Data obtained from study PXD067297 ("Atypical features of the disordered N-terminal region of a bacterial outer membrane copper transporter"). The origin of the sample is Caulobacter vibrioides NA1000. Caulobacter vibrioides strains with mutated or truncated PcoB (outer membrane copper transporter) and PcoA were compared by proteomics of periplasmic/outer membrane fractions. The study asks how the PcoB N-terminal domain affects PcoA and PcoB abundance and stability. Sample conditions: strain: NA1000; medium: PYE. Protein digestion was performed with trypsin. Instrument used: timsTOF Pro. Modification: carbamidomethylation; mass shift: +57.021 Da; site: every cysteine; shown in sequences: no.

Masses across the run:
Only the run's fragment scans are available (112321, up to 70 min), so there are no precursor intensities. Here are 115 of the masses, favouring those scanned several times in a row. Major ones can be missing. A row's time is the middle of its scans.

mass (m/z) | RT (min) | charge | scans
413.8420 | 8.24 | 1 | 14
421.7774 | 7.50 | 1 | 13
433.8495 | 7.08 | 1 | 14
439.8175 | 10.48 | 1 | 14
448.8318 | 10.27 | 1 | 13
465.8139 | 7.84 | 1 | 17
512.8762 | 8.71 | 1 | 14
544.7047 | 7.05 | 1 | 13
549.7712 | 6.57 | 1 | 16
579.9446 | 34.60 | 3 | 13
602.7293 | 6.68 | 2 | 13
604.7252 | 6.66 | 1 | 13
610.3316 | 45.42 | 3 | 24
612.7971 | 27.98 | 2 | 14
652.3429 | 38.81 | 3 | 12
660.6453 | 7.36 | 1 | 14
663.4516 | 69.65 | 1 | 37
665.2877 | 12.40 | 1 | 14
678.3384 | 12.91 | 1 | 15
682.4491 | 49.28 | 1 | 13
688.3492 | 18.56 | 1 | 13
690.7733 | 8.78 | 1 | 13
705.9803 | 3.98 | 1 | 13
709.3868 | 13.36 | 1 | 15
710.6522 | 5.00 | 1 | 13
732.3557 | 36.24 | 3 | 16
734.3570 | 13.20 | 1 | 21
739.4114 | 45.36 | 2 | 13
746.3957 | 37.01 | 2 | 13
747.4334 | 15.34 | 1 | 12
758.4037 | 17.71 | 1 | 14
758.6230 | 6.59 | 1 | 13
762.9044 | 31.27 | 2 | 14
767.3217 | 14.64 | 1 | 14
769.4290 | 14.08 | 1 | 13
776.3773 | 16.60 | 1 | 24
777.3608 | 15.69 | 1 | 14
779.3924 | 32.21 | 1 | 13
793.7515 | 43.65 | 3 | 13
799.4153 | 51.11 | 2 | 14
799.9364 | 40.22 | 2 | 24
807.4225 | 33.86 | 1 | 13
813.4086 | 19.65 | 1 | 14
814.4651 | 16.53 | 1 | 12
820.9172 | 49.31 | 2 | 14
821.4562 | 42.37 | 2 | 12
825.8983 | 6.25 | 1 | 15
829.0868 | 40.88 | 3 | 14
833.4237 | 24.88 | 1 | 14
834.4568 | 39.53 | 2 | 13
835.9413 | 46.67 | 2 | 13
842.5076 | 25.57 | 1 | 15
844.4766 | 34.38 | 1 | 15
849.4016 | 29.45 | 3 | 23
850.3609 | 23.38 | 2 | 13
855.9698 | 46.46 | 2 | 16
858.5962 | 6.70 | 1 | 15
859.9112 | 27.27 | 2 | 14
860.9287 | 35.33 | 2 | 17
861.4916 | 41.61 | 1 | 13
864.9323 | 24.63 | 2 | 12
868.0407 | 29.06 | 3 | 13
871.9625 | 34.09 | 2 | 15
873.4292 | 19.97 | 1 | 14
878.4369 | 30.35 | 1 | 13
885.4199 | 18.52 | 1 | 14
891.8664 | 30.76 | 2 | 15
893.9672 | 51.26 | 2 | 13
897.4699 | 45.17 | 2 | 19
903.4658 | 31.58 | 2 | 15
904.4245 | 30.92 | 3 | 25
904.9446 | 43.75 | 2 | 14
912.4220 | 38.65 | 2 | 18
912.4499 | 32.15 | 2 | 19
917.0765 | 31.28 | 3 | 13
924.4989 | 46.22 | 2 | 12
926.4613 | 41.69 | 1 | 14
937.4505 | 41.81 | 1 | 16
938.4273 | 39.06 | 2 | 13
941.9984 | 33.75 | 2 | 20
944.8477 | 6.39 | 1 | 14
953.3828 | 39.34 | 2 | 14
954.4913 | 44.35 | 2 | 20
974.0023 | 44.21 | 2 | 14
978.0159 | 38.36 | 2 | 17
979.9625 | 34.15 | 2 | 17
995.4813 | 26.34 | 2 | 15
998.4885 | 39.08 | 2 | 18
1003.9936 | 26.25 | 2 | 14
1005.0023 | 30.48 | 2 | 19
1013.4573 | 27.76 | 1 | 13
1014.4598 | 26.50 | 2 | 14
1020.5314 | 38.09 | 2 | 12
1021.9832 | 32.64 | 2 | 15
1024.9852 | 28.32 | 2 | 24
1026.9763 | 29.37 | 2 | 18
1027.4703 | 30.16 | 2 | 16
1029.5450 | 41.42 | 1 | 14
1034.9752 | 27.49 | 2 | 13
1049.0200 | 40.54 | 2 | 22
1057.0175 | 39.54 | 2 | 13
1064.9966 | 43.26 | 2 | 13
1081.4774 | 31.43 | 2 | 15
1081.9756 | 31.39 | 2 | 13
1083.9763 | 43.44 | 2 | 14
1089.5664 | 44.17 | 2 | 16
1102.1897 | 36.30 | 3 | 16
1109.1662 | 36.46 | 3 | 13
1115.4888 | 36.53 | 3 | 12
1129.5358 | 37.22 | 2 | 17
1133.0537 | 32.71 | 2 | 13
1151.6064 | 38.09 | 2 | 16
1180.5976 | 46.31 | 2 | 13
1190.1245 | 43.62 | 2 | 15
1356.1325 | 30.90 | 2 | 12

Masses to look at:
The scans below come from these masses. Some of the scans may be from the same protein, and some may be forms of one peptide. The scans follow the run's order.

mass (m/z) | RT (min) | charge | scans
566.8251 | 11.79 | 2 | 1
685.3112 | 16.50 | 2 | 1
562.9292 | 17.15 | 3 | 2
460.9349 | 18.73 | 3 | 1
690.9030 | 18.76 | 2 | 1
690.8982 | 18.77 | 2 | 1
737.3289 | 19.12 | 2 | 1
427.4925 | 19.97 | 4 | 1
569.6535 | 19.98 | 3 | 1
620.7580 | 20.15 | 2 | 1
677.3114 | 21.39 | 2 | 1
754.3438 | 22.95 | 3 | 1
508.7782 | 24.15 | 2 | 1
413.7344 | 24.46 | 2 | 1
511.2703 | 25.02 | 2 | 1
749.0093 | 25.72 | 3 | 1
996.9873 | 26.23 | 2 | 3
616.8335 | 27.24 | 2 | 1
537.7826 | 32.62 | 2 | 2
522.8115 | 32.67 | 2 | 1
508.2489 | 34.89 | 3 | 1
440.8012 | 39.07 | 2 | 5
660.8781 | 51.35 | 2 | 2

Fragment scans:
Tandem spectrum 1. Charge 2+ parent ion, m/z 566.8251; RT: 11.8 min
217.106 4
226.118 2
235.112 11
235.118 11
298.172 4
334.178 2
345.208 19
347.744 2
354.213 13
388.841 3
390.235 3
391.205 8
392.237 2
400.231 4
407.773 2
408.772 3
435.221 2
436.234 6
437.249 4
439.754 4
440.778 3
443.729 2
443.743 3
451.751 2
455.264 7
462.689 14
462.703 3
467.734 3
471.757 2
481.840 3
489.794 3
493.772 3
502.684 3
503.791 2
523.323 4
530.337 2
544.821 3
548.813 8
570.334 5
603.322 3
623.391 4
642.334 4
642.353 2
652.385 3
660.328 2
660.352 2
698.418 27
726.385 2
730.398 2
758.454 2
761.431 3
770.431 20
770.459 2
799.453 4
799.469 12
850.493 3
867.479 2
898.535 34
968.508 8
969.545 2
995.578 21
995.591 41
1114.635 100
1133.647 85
Best hit: HPVTPAGKPTK, probability 99%
Source protein: Large ribosomal subunit protein uL2 (rplB, B8H4D7)
Marked peaks: 217.11 is b2-H2O; 226.12 is PAG internal; 235.12 is b2; 345.21 is y3; 354.21 is PAGK internal; 400.23 is y8++; 489.79 is y10-NH3++; 493.77 is b10++; 530.34 is y5; 603.32 is b6; 642.33 is b7-H2O; 660.35 is b7; 698.42 is y7; 770.43 is b8-H2O; 799.47 is y8; 867.48 is b9-H2O; 898.54 is y9; 995.59 is y10

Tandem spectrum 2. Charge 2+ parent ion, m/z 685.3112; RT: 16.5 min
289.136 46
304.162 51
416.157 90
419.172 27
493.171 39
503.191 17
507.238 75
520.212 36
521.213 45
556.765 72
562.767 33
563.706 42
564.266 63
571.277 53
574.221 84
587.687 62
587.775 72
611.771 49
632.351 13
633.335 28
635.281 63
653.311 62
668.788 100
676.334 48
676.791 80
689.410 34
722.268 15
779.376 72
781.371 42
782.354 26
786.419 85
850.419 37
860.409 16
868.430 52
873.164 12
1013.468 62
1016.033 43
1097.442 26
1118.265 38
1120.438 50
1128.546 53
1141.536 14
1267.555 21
Best hit: NNQYAM[Oxidation]GTAVER, probability 70%; else another sequence or form, probability 30%
Source protein: Pyruvate dehydrogenase E1 component subunit alpha (pdhA, A0A0H3C8U6), if the peptide is right
Marked peaks: 304.16 is y2; 503.19 is b4-NH3; 507.24 is y9++; 520.21 is b4; 562.77 is y10-NH3++; 571.28 is y10++; 574.22 is b5-NH3; 653.31 is precursor-CH4SO++; 676.79 is precursor-NH3++; 779.38 is y7; 786.42 is y8-CH4SO; 850.42 is y8; 1013.47 is y9; 1141.54 is y10

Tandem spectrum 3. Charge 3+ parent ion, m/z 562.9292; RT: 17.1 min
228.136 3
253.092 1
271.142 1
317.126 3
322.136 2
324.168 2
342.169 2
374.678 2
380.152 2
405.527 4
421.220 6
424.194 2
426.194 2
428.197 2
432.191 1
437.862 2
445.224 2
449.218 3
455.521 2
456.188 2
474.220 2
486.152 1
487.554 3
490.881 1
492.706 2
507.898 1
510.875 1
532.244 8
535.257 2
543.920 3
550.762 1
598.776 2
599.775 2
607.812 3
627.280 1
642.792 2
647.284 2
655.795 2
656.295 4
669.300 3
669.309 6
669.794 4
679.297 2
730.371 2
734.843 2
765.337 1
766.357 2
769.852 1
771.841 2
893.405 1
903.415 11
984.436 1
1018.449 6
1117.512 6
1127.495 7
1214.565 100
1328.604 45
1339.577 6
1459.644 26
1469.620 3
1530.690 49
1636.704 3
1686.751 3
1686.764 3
Best hit: GVAMNPVDHPHGGGEGR, probability 99%
Source protein: Large ribosomal subunit protein uL2 (rplB, B8H4D7)
Marked peaks: 228.14 is b3; 253.09 is DH internal; 317.13 is AMN internal; 374.68 is y8-H2O++; 426.19 is NPVD internal; 456.19 is b5-NH3; 532.24 is y6; 543.92 is y16+++; 598.78 is y12-H2O++; 655.80 is y13-H2O++; 656.30 is y13-NH3++; 669.31 is y7; 766.36 is y8; 903.42 is y9; 1018.45 is y10; 1117.51 is y11; 1214.57 is y12; 1328.60 is y13; 1459.64 is y14; 1530.69 is y15; 1686.76 is precursor

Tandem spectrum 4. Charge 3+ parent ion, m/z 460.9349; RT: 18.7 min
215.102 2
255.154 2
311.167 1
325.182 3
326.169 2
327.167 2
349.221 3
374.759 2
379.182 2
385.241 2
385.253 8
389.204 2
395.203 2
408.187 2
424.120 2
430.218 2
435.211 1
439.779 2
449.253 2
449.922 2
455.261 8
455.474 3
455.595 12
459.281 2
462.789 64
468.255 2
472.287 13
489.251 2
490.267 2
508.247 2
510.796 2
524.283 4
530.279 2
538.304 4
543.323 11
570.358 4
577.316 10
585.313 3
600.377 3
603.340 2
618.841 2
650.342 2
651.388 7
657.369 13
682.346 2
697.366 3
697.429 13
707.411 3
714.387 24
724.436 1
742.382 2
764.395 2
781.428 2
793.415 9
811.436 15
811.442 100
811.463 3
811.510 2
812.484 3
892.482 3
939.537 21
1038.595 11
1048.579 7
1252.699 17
Best hit: KVDVKPGNASPLR, probability 99%
Source protein: Large ribosomal subunit protein uL2 (rplB, B8H4D7)
Marked peaks: 215.10 is VD internal; 325.18 is b3-H2O; 326.17 is b3-NH3; 385.25 is y3; 455.26 is b9++; 472.29 is y4; 490.27 is b10-NH3++; 510.80 is y10-H2O++; 538.30 is b11-H2O++; 543.32 is y5; 570.36 is b5; 577.32 is y11++; 657.37 is y6; 697.37 is y7-NH3; 707.41 is b7-NH3; 714.39 is y7; 724.44 is b7; 811.44 is y8; 892.48 is b9-NH3; 939.54 is y9; 1038.60 is y10; 1252.70 is y12

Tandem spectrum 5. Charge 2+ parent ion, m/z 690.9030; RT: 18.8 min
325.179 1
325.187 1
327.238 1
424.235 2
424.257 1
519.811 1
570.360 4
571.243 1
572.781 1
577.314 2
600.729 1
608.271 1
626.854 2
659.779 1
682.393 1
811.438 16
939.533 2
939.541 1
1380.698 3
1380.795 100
The same neutral mass as scan 4, at another charge and at about the same time. Shared peaks include scan 4's b5, y8, y9 and y11++.
Best hit: KVDVKPGNASPLR, probability 90%
Source protein: Large ribosomal subunit protein uL2 (rplB, B8H4D7)
Marked peaks: 325.19 is b3-H2O; 424.26 is b4-H2O; 519.81 is y10++; 570.36 is b5; 577.31 is y11++; 626.85 is y12++; 682.39 is precursor-NH3++; 811.44 is y8; 939.54 is y9; 1380.80 is precursor

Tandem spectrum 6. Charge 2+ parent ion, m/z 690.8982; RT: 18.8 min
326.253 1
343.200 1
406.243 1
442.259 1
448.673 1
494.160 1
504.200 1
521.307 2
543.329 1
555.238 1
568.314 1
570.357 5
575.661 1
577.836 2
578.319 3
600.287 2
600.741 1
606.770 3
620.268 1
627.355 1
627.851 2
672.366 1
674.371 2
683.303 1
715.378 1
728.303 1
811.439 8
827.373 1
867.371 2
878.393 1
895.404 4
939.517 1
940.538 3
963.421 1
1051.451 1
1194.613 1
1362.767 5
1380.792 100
Best hit: KVDVKPGNASPLR, probability 45%; else another sequence or form, probability 55%
Source protein: Large ribosomal subunit protein uL2 (rplB, B8H4D7), if the peptide is right
Marked peaks: 343.20 is b3; 442.26 is b4; 543.33 is y5; 568.31 is y11-H2O++; 570.36 is b5; 811.44 is y8; 1380.79 is precursor

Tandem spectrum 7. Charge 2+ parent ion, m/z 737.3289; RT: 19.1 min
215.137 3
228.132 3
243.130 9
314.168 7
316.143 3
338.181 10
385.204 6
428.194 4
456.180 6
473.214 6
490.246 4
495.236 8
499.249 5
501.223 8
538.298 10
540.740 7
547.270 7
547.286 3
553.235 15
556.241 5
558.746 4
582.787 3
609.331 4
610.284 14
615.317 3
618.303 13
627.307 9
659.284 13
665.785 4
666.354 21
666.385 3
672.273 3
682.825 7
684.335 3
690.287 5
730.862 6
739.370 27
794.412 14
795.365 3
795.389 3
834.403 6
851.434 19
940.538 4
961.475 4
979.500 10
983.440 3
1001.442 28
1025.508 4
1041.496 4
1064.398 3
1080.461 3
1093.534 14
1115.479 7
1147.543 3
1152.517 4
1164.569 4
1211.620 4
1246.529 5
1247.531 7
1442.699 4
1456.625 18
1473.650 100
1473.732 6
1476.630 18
Against scan 3, this peptide measures about 213.12 Da lighter. Shared peaks include scan 3's b3. Shifted by that mass: that scan's y7 to 456.18 (y5 here), y8 to 553.24 (y6 here), y9 to 690.29 (y7 here), y12 to 1001.44 (y10 here), y13 to 1115.48 (y11 here).
Best hit: GVAMNPVDHPHGGGE, probability 99%
Source protein: Large ribosomal subunit protein uL2 (rplB, B8H4D7)
Marked peaks: 228.13 is b3; 456.18 is y5; 473.21 is b5; 501.22 is y10++; 553.24 is y6; 659.28 is y13++; 672.27 is y7-H2O; 690.29 is y7; 983.44 is y10-H2O; 1001.44 is y10; 1115.48 is y11; 1246.53 is y12; 1247.53 is y12 isotope; 1473.65 is precursor

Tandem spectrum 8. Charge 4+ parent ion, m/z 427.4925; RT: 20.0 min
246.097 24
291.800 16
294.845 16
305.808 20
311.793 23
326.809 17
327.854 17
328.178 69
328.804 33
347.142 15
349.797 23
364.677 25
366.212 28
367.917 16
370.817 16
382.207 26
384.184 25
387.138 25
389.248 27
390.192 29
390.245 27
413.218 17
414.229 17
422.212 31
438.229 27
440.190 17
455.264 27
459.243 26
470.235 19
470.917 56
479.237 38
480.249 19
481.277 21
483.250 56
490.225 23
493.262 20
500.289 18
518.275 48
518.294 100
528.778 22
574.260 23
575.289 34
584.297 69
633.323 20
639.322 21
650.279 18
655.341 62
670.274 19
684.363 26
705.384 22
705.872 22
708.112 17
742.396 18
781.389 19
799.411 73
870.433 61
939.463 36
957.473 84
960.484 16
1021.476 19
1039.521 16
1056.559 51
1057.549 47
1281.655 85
Best hit: VVVKPQVSAGSHETIR, probability 99%
Source protein: ATP-grasp domain protein (CCNA_03848, A0A0H3CDC5)
Marked peaks: 328.18 is y5++; 389.25 is y3; 470.24 is y9-H2O++; 479.24 is y9++; 500.29 is y4-H2O; 518.29 is y4; 528.78 is y10++; 584.30 is y11-NH3++; 655.34 is y5; 705.38 is y13++; 742.40 is y6; 781.39 is y7-H2O; 799.41 is y7; 870.43 is y8; 939.46 is y9-H2O; 957.47 is y9; 1039.52 is y10-NH3; 1056.56 is y10; 1281.66 is y12

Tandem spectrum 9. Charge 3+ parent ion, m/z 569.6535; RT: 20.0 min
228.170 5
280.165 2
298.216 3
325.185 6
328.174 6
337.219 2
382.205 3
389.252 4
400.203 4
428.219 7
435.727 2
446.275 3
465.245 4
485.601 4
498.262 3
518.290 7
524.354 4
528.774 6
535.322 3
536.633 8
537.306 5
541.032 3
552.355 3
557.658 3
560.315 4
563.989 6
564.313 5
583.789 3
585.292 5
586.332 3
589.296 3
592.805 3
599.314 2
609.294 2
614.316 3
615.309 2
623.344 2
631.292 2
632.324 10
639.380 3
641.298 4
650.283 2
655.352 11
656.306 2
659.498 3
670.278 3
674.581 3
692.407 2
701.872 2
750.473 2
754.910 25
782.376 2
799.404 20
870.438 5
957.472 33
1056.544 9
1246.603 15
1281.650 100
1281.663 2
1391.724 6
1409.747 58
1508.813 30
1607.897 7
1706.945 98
Same neutral mass as scan 8, in a different charge state and at about the same time. Recurring here: scan 8's y5, y5++, y7, y8, y9, y10, y10++ and y12.
Best hit: VVVKPQVSAGSHETIR, probability 99%
Source protein: ATP-grasp domain protein (CCNA_03848, A0A0H3CDC5)
Marked peaks: 228.17 is VK internal; 298.22 is b3; 325.19 is PQV internal; 328.17 is y5++; 389.25 is y3; 400.20 is y7++; 435.73 is y8++; 446.28 is b9-NH3++; 518.29 is y4; 528.77 is y10++; 536.63 is y15+++; 563.99 is precursor-NH3+++; 583.79 is y11-H2O++; 586.33 is b12-H2O++; 592.81 is y11++; 632.32 is y12-H2O++; 655.35 is y5; 701.87 is b14-NH3++; 750.47 is b7; 754.91 is y14++; 782.38 is y7-NH3; 799.40 is y7; 870.44 is y8; 957.47 is y9; 1056.54 is y10; 1281.65 is y12; 1391.72 is y13-H2O; 1409.75 is y13; 1508.81 is y14; 1607.90 is y15; 1706.95 is precursor

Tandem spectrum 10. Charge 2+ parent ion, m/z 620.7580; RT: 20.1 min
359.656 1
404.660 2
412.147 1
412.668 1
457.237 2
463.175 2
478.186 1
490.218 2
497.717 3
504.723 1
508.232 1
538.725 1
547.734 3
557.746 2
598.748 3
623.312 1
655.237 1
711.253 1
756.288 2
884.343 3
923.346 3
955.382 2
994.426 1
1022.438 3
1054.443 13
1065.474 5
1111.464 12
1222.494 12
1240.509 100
Best hit: none found

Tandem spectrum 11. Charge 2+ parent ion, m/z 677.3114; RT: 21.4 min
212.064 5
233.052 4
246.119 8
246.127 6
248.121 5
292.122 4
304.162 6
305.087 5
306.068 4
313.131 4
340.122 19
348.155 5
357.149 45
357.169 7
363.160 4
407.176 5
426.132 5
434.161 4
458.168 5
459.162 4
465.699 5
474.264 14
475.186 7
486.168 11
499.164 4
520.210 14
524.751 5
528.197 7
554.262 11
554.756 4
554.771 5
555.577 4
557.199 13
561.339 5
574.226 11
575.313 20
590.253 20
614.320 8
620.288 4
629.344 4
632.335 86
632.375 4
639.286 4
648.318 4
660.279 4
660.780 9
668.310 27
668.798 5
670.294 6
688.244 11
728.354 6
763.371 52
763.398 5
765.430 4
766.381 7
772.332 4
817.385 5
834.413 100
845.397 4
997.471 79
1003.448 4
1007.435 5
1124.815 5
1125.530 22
Best hit: NNQYAMGTAVER, probability 99%
Source protein: Pyruvate dehydrogenase E1 component subunit alpha (pdhA, A0A0H3C8U6)
Marked peaks: 212.06 is b2-NH3; 304.16 is y2; 340.12 is b3-NH3; 357.15 is b3; 474.26 is y4; 520.21 is b4; 554.26 is y10-H2O++; 554.76 is y10-NH3++; 574.23 is b5-NH3; 575.31 is y5; 614.32 is y6-H2O; 620.29 is y11++; 632.34 is y6; 668.31 is precursor-H2O++; 668.80 is precursor-NH3++; 763.37 is y7; 817.39 is y8-NH3; 834.41 is y8; 997.47 is y9; 1125.53 is y10

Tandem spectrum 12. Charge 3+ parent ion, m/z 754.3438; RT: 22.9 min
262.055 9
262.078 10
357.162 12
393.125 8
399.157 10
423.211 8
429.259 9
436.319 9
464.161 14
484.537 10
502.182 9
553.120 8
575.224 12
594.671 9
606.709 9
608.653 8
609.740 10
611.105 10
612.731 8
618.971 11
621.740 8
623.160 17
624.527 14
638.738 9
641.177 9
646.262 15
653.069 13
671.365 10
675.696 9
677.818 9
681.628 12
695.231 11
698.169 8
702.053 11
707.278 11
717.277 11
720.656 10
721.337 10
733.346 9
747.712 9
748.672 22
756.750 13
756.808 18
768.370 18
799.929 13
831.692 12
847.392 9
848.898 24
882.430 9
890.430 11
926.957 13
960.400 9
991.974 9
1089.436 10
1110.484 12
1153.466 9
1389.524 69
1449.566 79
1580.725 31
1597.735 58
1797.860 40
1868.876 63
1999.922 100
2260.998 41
Best hit: TCMATVGAVSNPDHM[Oxidation]NQNLGK, probability 40%; else another sequence or form, probability 60%
Source protein: Large ribosomal subunit protein uL2 (rplB, B8H4D7), if the peptide is right
Marked peaks: 393.13 is b3; 464.16 is b4; 646.26 is b6-H2O; 720.66 is y20+++; 748.67 is precursor-NH3+++; 848.90 is y16++; 890.43 is y17-H2O++; 1580.73 is y15-NH3; 1597.74 is y15; 1797.86 is y17; 1868.88 is y18; 1999.92 is y19; 2261.00 is precursor

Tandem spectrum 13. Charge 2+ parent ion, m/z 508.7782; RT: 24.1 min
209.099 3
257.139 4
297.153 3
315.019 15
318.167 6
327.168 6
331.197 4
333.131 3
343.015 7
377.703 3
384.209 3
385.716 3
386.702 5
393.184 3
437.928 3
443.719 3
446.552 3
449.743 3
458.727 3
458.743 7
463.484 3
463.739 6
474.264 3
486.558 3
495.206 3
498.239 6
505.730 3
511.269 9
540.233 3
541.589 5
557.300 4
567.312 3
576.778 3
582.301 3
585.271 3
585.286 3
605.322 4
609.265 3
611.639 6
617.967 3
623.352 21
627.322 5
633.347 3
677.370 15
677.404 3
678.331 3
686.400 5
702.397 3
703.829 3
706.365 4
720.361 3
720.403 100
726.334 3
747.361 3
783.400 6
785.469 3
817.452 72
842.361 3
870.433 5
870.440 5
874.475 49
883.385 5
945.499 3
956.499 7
Best hit: AAGPPLTYAR, probability 99%
Source protein: ATP-grasp domain protein (CCNA_03848, A0A0H3CDC5)
Marked peaks: 297.15 is b4; 623.35 is y5; 702.40 is y6-H2O; 720.40 is y6; 817.45 is y7; 874.48 is y8; 945.50 is y9

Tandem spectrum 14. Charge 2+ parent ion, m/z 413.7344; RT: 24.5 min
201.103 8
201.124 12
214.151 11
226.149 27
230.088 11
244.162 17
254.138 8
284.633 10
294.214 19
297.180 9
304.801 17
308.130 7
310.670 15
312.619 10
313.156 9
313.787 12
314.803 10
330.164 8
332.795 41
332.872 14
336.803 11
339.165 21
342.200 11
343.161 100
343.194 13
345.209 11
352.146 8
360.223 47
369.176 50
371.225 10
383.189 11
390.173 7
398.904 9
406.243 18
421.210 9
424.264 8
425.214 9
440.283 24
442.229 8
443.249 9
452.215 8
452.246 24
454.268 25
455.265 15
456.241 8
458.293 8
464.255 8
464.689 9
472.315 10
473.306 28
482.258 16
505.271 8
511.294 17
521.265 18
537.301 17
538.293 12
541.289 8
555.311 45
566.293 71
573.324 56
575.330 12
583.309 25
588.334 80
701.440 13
Best hit: KIEPDPK, probability 50%; else another sequence or form, probability 50%
Source protein: Two-component response regulator petR (CCNA_03026, A0A0H3CC56), if the peptide is right
Marked peaks: 244.16 is y2; 284.63 is y5-NH3++; 371.23 is b3; 456.24 is y4; 555.31 is a5; 566.29 is b5-NH3; 583.31 is b5

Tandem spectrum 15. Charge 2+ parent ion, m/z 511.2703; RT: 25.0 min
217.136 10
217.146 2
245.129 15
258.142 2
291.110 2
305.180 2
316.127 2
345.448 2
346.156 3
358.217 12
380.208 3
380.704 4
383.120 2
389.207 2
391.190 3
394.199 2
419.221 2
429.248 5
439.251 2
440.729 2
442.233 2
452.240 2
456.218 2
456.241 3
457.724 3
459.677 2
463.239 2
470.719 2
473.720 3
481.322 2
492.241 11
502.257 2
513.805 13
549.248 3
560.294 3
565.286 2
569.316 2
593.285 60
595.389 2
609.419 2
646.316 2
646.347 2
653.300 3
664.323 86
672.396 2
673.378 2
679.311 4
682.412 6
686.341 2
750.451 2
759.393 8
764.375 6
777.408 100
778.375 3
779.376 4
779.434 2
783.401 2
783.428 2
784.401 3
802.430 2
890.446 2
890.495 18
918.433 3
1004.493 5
Best hit: MLLATTSER, probability 99%
Source protein: Sulfate adenylyltransferase subunit 2 (cysD, Q9A881)
Marked peaks: 217.14 is a2; 245.13 is b2; 358.22 is b3; 380.21 is y7-H2O++; 389.21 is y7++; 391.19 is y3; 429.25 is b4; 492.24 is y4; 502.26 is precursor-H2O++; 593.29 is y5; 646.32 is y6-H2O; 664.32 is y6; 759.39 is y7-H2O; 777.41 is y7; 890.50 is y8

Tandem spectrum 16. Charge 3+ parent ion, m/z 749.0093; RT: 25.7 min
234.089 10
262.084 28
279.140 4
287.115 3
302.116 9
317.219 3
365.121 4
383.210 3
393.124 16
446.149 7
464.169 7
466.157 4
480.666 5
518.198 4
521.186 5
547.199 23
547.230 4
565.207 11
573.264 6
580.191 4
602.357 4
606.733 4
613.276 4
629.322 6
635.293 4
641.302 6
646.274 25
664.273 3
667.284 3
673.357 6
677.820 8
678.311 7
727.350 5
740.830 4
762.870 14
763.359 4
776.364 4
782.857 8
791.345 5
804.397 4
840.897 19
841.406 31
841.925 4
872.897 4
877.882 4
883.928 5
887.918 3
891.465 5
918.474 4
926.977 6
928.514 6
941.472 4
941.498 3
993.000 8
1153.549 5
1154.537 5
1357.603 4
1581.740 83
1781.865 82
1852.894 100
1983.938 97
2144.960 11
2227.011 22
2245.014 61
Best hit: TCMATVGAVSNPDHMNQNLGK, probability 99%
Source protein: Large ribosomal subunit protein uL2 (rplB, B8H4D7)
Marked peaks: 234.09 is a2; 262.08 is b2; 317.22 is y3; 393.12 is b3; 446.15 is b4-H2O; 464.17 is b4; 547.20 is b5-H2O; 565.21 is b5; 646.27 is b6-H2O; 664.27 is b6; 673.36 is y6; 677.82 is y12++; 727.35 is y13++; 762.87 is y14++; 782.86 is y15-NH3++; 804.40 is y7; 840.90 is y16++; 841.41 is y16++ isotope; 941.47 is y8; 1153.55 is y10; 1581.74 is y15; 1781.87 is y17; 1852.89 is y18; 1983.94 is y19; 2245.01 is precursor

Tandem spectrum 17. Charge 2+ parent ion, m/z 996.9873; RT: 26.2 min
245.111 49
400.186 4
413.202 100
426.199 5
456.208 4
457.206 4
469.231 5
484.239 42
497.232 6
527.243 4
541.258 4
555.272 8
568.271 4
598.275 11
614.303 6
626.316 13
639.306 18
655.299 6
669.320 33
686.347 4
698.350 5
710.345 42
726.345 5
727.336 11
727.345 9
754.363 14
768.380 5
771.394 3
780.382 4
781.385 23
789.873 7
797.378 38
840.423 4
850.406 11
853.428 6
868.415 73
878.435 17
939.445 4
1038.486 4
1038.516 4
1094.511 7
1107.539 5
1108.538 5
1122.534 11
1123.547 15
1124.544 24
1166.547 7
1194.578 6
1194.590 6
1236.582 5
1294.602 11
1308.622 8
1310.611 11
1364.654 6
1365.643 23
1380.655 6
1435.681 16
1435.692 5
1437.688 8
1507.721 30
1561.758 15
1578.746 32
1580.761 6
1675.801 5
Best hit: unidentified

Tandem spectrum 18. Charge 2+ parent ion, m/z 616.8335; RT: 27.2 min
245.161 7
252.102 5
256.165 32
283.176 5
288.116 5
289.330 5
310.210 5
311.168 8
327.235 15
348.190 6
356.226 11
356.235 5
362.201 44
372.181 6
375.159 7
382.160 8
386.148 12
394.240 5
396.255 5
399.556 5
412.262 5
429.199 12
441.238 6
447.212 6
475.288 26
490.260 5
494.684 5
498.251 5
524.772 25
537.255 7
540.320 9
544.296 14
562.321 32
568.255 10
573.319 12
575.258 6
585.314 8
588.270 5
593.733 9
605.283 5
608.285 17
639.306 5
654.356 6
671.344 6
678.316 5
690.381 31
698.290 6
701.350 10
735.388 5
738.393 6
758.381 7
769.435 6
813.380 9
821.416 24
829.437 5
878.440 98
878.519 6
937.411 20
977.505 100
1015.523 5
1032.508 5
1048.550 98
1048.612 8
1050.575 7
Best hit: AIAVGMQSISQK, probability 99%
Source protein: Pyruvate dehydrogenase E1 component subunit alpha (pdhA, A0A0H3C8U6)
Marked peaks: 256.17 is b3; 362.20 is y3; 394.24 is b5-H2O; 412.26 is b5; 475.29 is y4; 524.77 is y10++; 562.32 is y5; 671.34 is b7; 690.38 is y6; 758.38 is b8; 821.42 is y7; 878.44 is y8; 977.51 is y9; 1048.55 is y10

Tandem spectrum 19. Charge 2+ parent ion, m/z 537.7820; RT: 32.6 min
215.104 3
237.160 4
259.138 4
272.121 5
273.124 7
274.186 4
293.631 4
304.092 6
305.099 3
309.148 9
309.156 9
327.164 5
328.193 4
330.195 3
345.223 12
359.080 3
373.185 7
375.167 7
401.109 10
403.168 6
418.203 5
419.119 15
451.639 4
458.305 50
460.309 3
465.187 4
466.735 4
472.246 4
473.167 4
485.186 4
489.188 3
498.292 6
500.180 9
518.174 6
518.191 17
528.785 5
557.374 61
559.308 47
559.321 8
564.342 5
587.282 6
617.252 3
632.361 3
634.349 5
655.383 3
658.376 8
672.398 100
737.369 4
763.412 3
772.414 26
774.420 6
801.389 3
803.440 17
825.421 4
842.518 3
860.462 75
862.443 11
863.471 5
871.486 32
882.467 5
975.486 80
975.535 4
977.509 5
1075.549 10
Best hit: VDGMDVIAVR, probability 99%
Source protein: Pyruvate dehydrogenase E1 component subunit alpha (pdhA, A0A0H3C8U6)
Marked peaks: 215.10 is b2; 272.12 is b3; 274.19 is y2; 304.09 is DGM internal; 328.19 is y3-NH3; 345.22 is y3; 375.17 is a4; 403.17 is b4; 419.12 is DGMD internal; 458.31 is y4; 500.18 is b5-H2O; 518.19 is b5; 557.37 is y5; 617.25 is b6; 655.38 is y6-NH3; 672.40 is y6; 803.44 is y7; 860.46 is y8; 975.49 is y9

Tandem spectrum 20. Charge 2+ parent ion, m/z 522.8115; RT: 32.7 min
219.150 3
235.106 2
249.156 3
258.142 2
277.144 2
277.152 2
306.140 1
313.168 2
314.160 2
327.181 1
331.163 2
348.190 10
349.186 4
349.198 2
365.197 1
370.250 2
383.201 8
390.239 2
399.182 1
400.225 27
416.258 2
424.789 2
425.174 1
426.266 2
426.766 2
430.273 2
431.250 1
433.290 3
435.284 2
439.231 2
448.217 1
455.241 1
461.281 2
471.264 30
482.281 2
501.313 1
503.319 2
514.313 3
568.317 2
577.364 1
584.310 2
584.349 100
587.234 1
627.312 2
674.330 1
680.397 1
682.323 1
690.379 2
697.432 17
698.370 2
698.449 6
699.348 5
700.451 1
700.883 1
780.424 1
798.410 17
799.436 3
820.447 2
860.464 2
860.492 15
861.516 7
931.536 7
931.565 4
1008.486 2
Best hit: LAYILAPQR, probability 99%
Source protein: Large ribosomal subunit protein uL2 (rplB, B8H4D7)
Marked peaks: 235.11 is AY internal; 249.16 is YI-CO internal; 277.15 is YI internal; 348.19 is b3; 383.20 is y3-NH3; 390.24 is YIL internal; 400.23 is y3; 461.28 is b4; 471.26 is y4; 584.35 is y5; 680.40 is y6-NH3; 697.43 is y6; 860.49 is y7; 931.54 is y8

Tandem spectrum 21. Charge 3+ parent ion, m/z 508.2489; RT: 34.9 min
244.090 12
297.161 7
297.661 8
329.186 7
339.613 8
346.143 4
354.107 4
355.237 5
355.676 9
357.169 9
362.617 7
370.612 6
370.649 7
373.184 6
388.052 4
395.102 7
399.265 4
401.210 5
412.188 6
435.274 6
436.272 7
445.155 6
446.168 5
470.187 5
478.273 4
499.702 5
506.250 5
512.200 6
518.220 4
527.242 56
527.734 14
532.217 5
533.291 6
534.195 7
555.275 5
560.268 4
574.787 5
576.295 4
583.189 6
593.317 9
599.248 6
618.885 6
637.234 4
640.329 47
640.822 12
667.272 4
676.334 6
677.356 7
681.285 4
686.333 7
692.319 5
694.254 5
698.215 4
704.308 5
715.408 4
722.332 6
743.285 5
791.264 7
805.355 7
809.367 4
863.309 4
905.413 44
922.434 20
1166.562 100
Best hit: DGALIMVDDDRFR, probability 99%
Source protein: Sulfate adenylyltransferase subunit 2 (cysD, Q9A881)
Marked peaks: 244.09 is b3; 297.16 is y4++; 346.14 is MVD internal; 412.19 is y6++; 445.16 is VDDD internal; 527.24 is y8++; 574.79 is y9-H2O++; 576.30 is y4-NH3; 593.32 is y4; 640.33 is y10++; 805.36 is y6-H2O; 905.41 is y7-NH3; 922.43 is y7; 1166.56 is y9

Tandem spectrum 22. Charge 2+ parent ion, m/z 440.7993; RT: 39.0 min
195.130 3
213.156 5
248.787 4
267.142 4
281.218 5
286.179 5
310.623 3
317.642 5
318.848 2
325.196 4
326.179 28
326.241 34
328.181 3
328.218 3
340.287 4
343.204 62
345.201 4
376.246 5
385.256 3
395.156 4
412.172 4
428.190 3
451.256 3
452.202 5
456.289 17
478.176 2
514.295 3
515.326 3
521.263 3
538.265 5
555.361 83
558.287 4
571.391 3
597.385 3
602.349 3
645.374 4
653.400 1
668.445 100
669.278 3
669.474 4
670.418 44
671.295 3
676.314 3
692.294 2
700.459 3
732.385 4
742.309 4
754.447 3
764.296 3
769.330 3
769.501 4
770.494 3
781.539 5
Best hit: VLLLVPAR, probability 85%; else another sequence or form, probability 15%
Source protein: ATP-grasp domain protein (CCNA_03848, A0A0H3CDC5)
Marked peaks: 213.16 is b2; 325.20 is y3-H2O; 326.18 is y3-NH3; 326.24 is b3; 343.20 is y3; 555.36 is y5; 668.45 is y6; 781.54 is y7

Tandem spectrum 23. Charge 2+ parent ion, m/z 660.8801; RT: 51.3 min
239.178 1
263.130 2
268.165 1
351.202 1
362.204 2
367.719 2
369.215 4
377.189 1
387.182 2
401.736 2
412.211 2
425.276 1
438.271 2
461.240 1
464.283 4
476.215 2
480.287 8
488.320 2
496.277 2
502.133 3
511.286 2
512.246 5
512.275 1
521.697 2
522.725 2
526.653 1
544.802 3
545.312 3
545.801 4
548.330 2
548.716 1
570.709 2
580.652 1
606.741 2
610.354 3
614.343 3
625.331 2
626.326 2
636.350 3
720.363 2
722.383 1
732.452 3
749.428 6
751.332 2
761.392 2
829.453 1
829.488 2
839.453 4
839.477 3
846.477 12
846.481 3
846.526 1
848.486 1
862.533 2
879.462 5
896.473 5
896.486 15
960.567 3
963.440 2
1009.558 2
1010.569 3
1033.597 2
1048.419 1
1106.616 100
Best hit: TLPIGTIIHNIE, probability 99%
Source protein: Large ribosomal subunit protein uL2 (rplB, B8H4D7)
Marked peaks: 268.17 is PIG internal; 369.22 is PIGT internal; 425.28 is b4; 464.28 is b5-H2O; 496.28 is y9-H2O++; 512.25 is y4; 544.80 is y10-H2O++; 610.35 is y11++; 625.33 is y5; 839.45 is y7; 879.46 is y8-NH3; 896.49 is y8; 1009.56 is y9; 1010.57 is y9 isotope; 1106.62 is y10

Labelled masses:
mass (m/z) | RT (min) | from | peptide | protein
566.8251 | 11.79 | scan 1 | HPVTPAGKPTK | rplB
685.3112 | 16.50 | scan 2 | NNQYAM[Oxidation]GTAVER (uncertain) | pdhA, if the peptide is right
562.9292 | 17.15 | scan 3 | GVAMNPVDHPHGGGEGR | rplB
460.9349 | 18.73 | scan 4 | KVDVKPGNASPLR | rplB
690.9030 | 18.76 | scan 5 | KVDVKPGNASPLR | rplB
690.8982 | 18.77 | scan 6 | KVDVKPGNASPLR (only a guess) | rplB, if the peptide is right
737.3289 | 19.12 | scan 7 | GVAMNPVDHPHGGGE | rplB
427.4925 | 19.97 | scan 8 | VVVKPQVSAGSHETIR | ATP-grasp domain protein (A0A0H3CDC5)
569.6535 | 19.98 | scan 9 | VVVKPQVSAGSHETIR | ATP-grasp domain protein (A0A0H3CDC5)
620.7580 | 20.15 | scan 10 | unassigned | -
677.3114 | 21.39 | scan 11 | NNQYAMGTAVER | pdhA
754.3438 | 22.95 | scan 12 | TCMATVGAVSNPDHM[Oxidation]NQNLGK (only a guess) | rplB, if the peptide is right
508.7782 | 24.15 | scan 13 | AAGPPLTYAR | ATP-grasp domain protein (A0A0H3CDC5)
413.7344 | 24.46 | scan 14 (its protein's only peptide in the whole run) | KIEPDPK (only a guess) | Two-component response regulator petR (A0A0H3CC56), if the peptide is right (rests on one peptide)
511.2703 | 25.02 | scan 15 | MLLATTSER | cysD
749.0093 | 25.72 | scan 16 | TCMATVGAVSNPDHMNQNLGK | rplB
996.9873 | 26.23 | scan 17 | unassigned | -
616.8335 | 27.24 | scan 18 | AIAVGMQSISQK | pdhA
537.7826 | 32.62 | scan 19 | VDGMDVIAVR | pdhA
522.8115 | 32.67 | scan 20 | LAYILAPQR | rplB
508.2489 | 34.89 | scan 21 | DGALIMVDDDRFR | cysD
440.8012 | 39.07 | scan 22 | VLLLVPAR | ATP-grasp domain protein (A0A0H3CDC5)
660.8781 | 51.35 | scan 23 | TLPIGTIIHNIE | rplB

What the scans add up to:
- Scans 1, 3, 4, 5, 7, 16, 20 and 23: 7 peptides of Large ribosomal subunit protein uL2 (rplB, B8H4D7). These scans cover residues 101-109, 121-145, 187-207, 222-238 and 244-254 of its 279 residues. Scans 6 and 12 may belong here too.
- Scans 8, 9, 13 and 22: 3 peptides of ATP-grasp domain protein (CCNA_03848, A0A0H3CDC5). These scans cover residues 4-11, 136-151 and 232-241 of its 285 residues.
- Scans 11, 18 and 19: 3 peptides of Pyruvate dehydrogenase E1 component subunit alpha (pdhA, A0A0H3C8U6). These scans cover residues 66-77, 193-204 and 225-234 of its 343 residues. Scan 2 may belong here too.
- Scans 15 and 21: 2 peptides of Sulfate adenylyltransferase subunit 2 (cysD, Q9A881). These scans cover residues 229-241 and 281-289 of its 311 residues.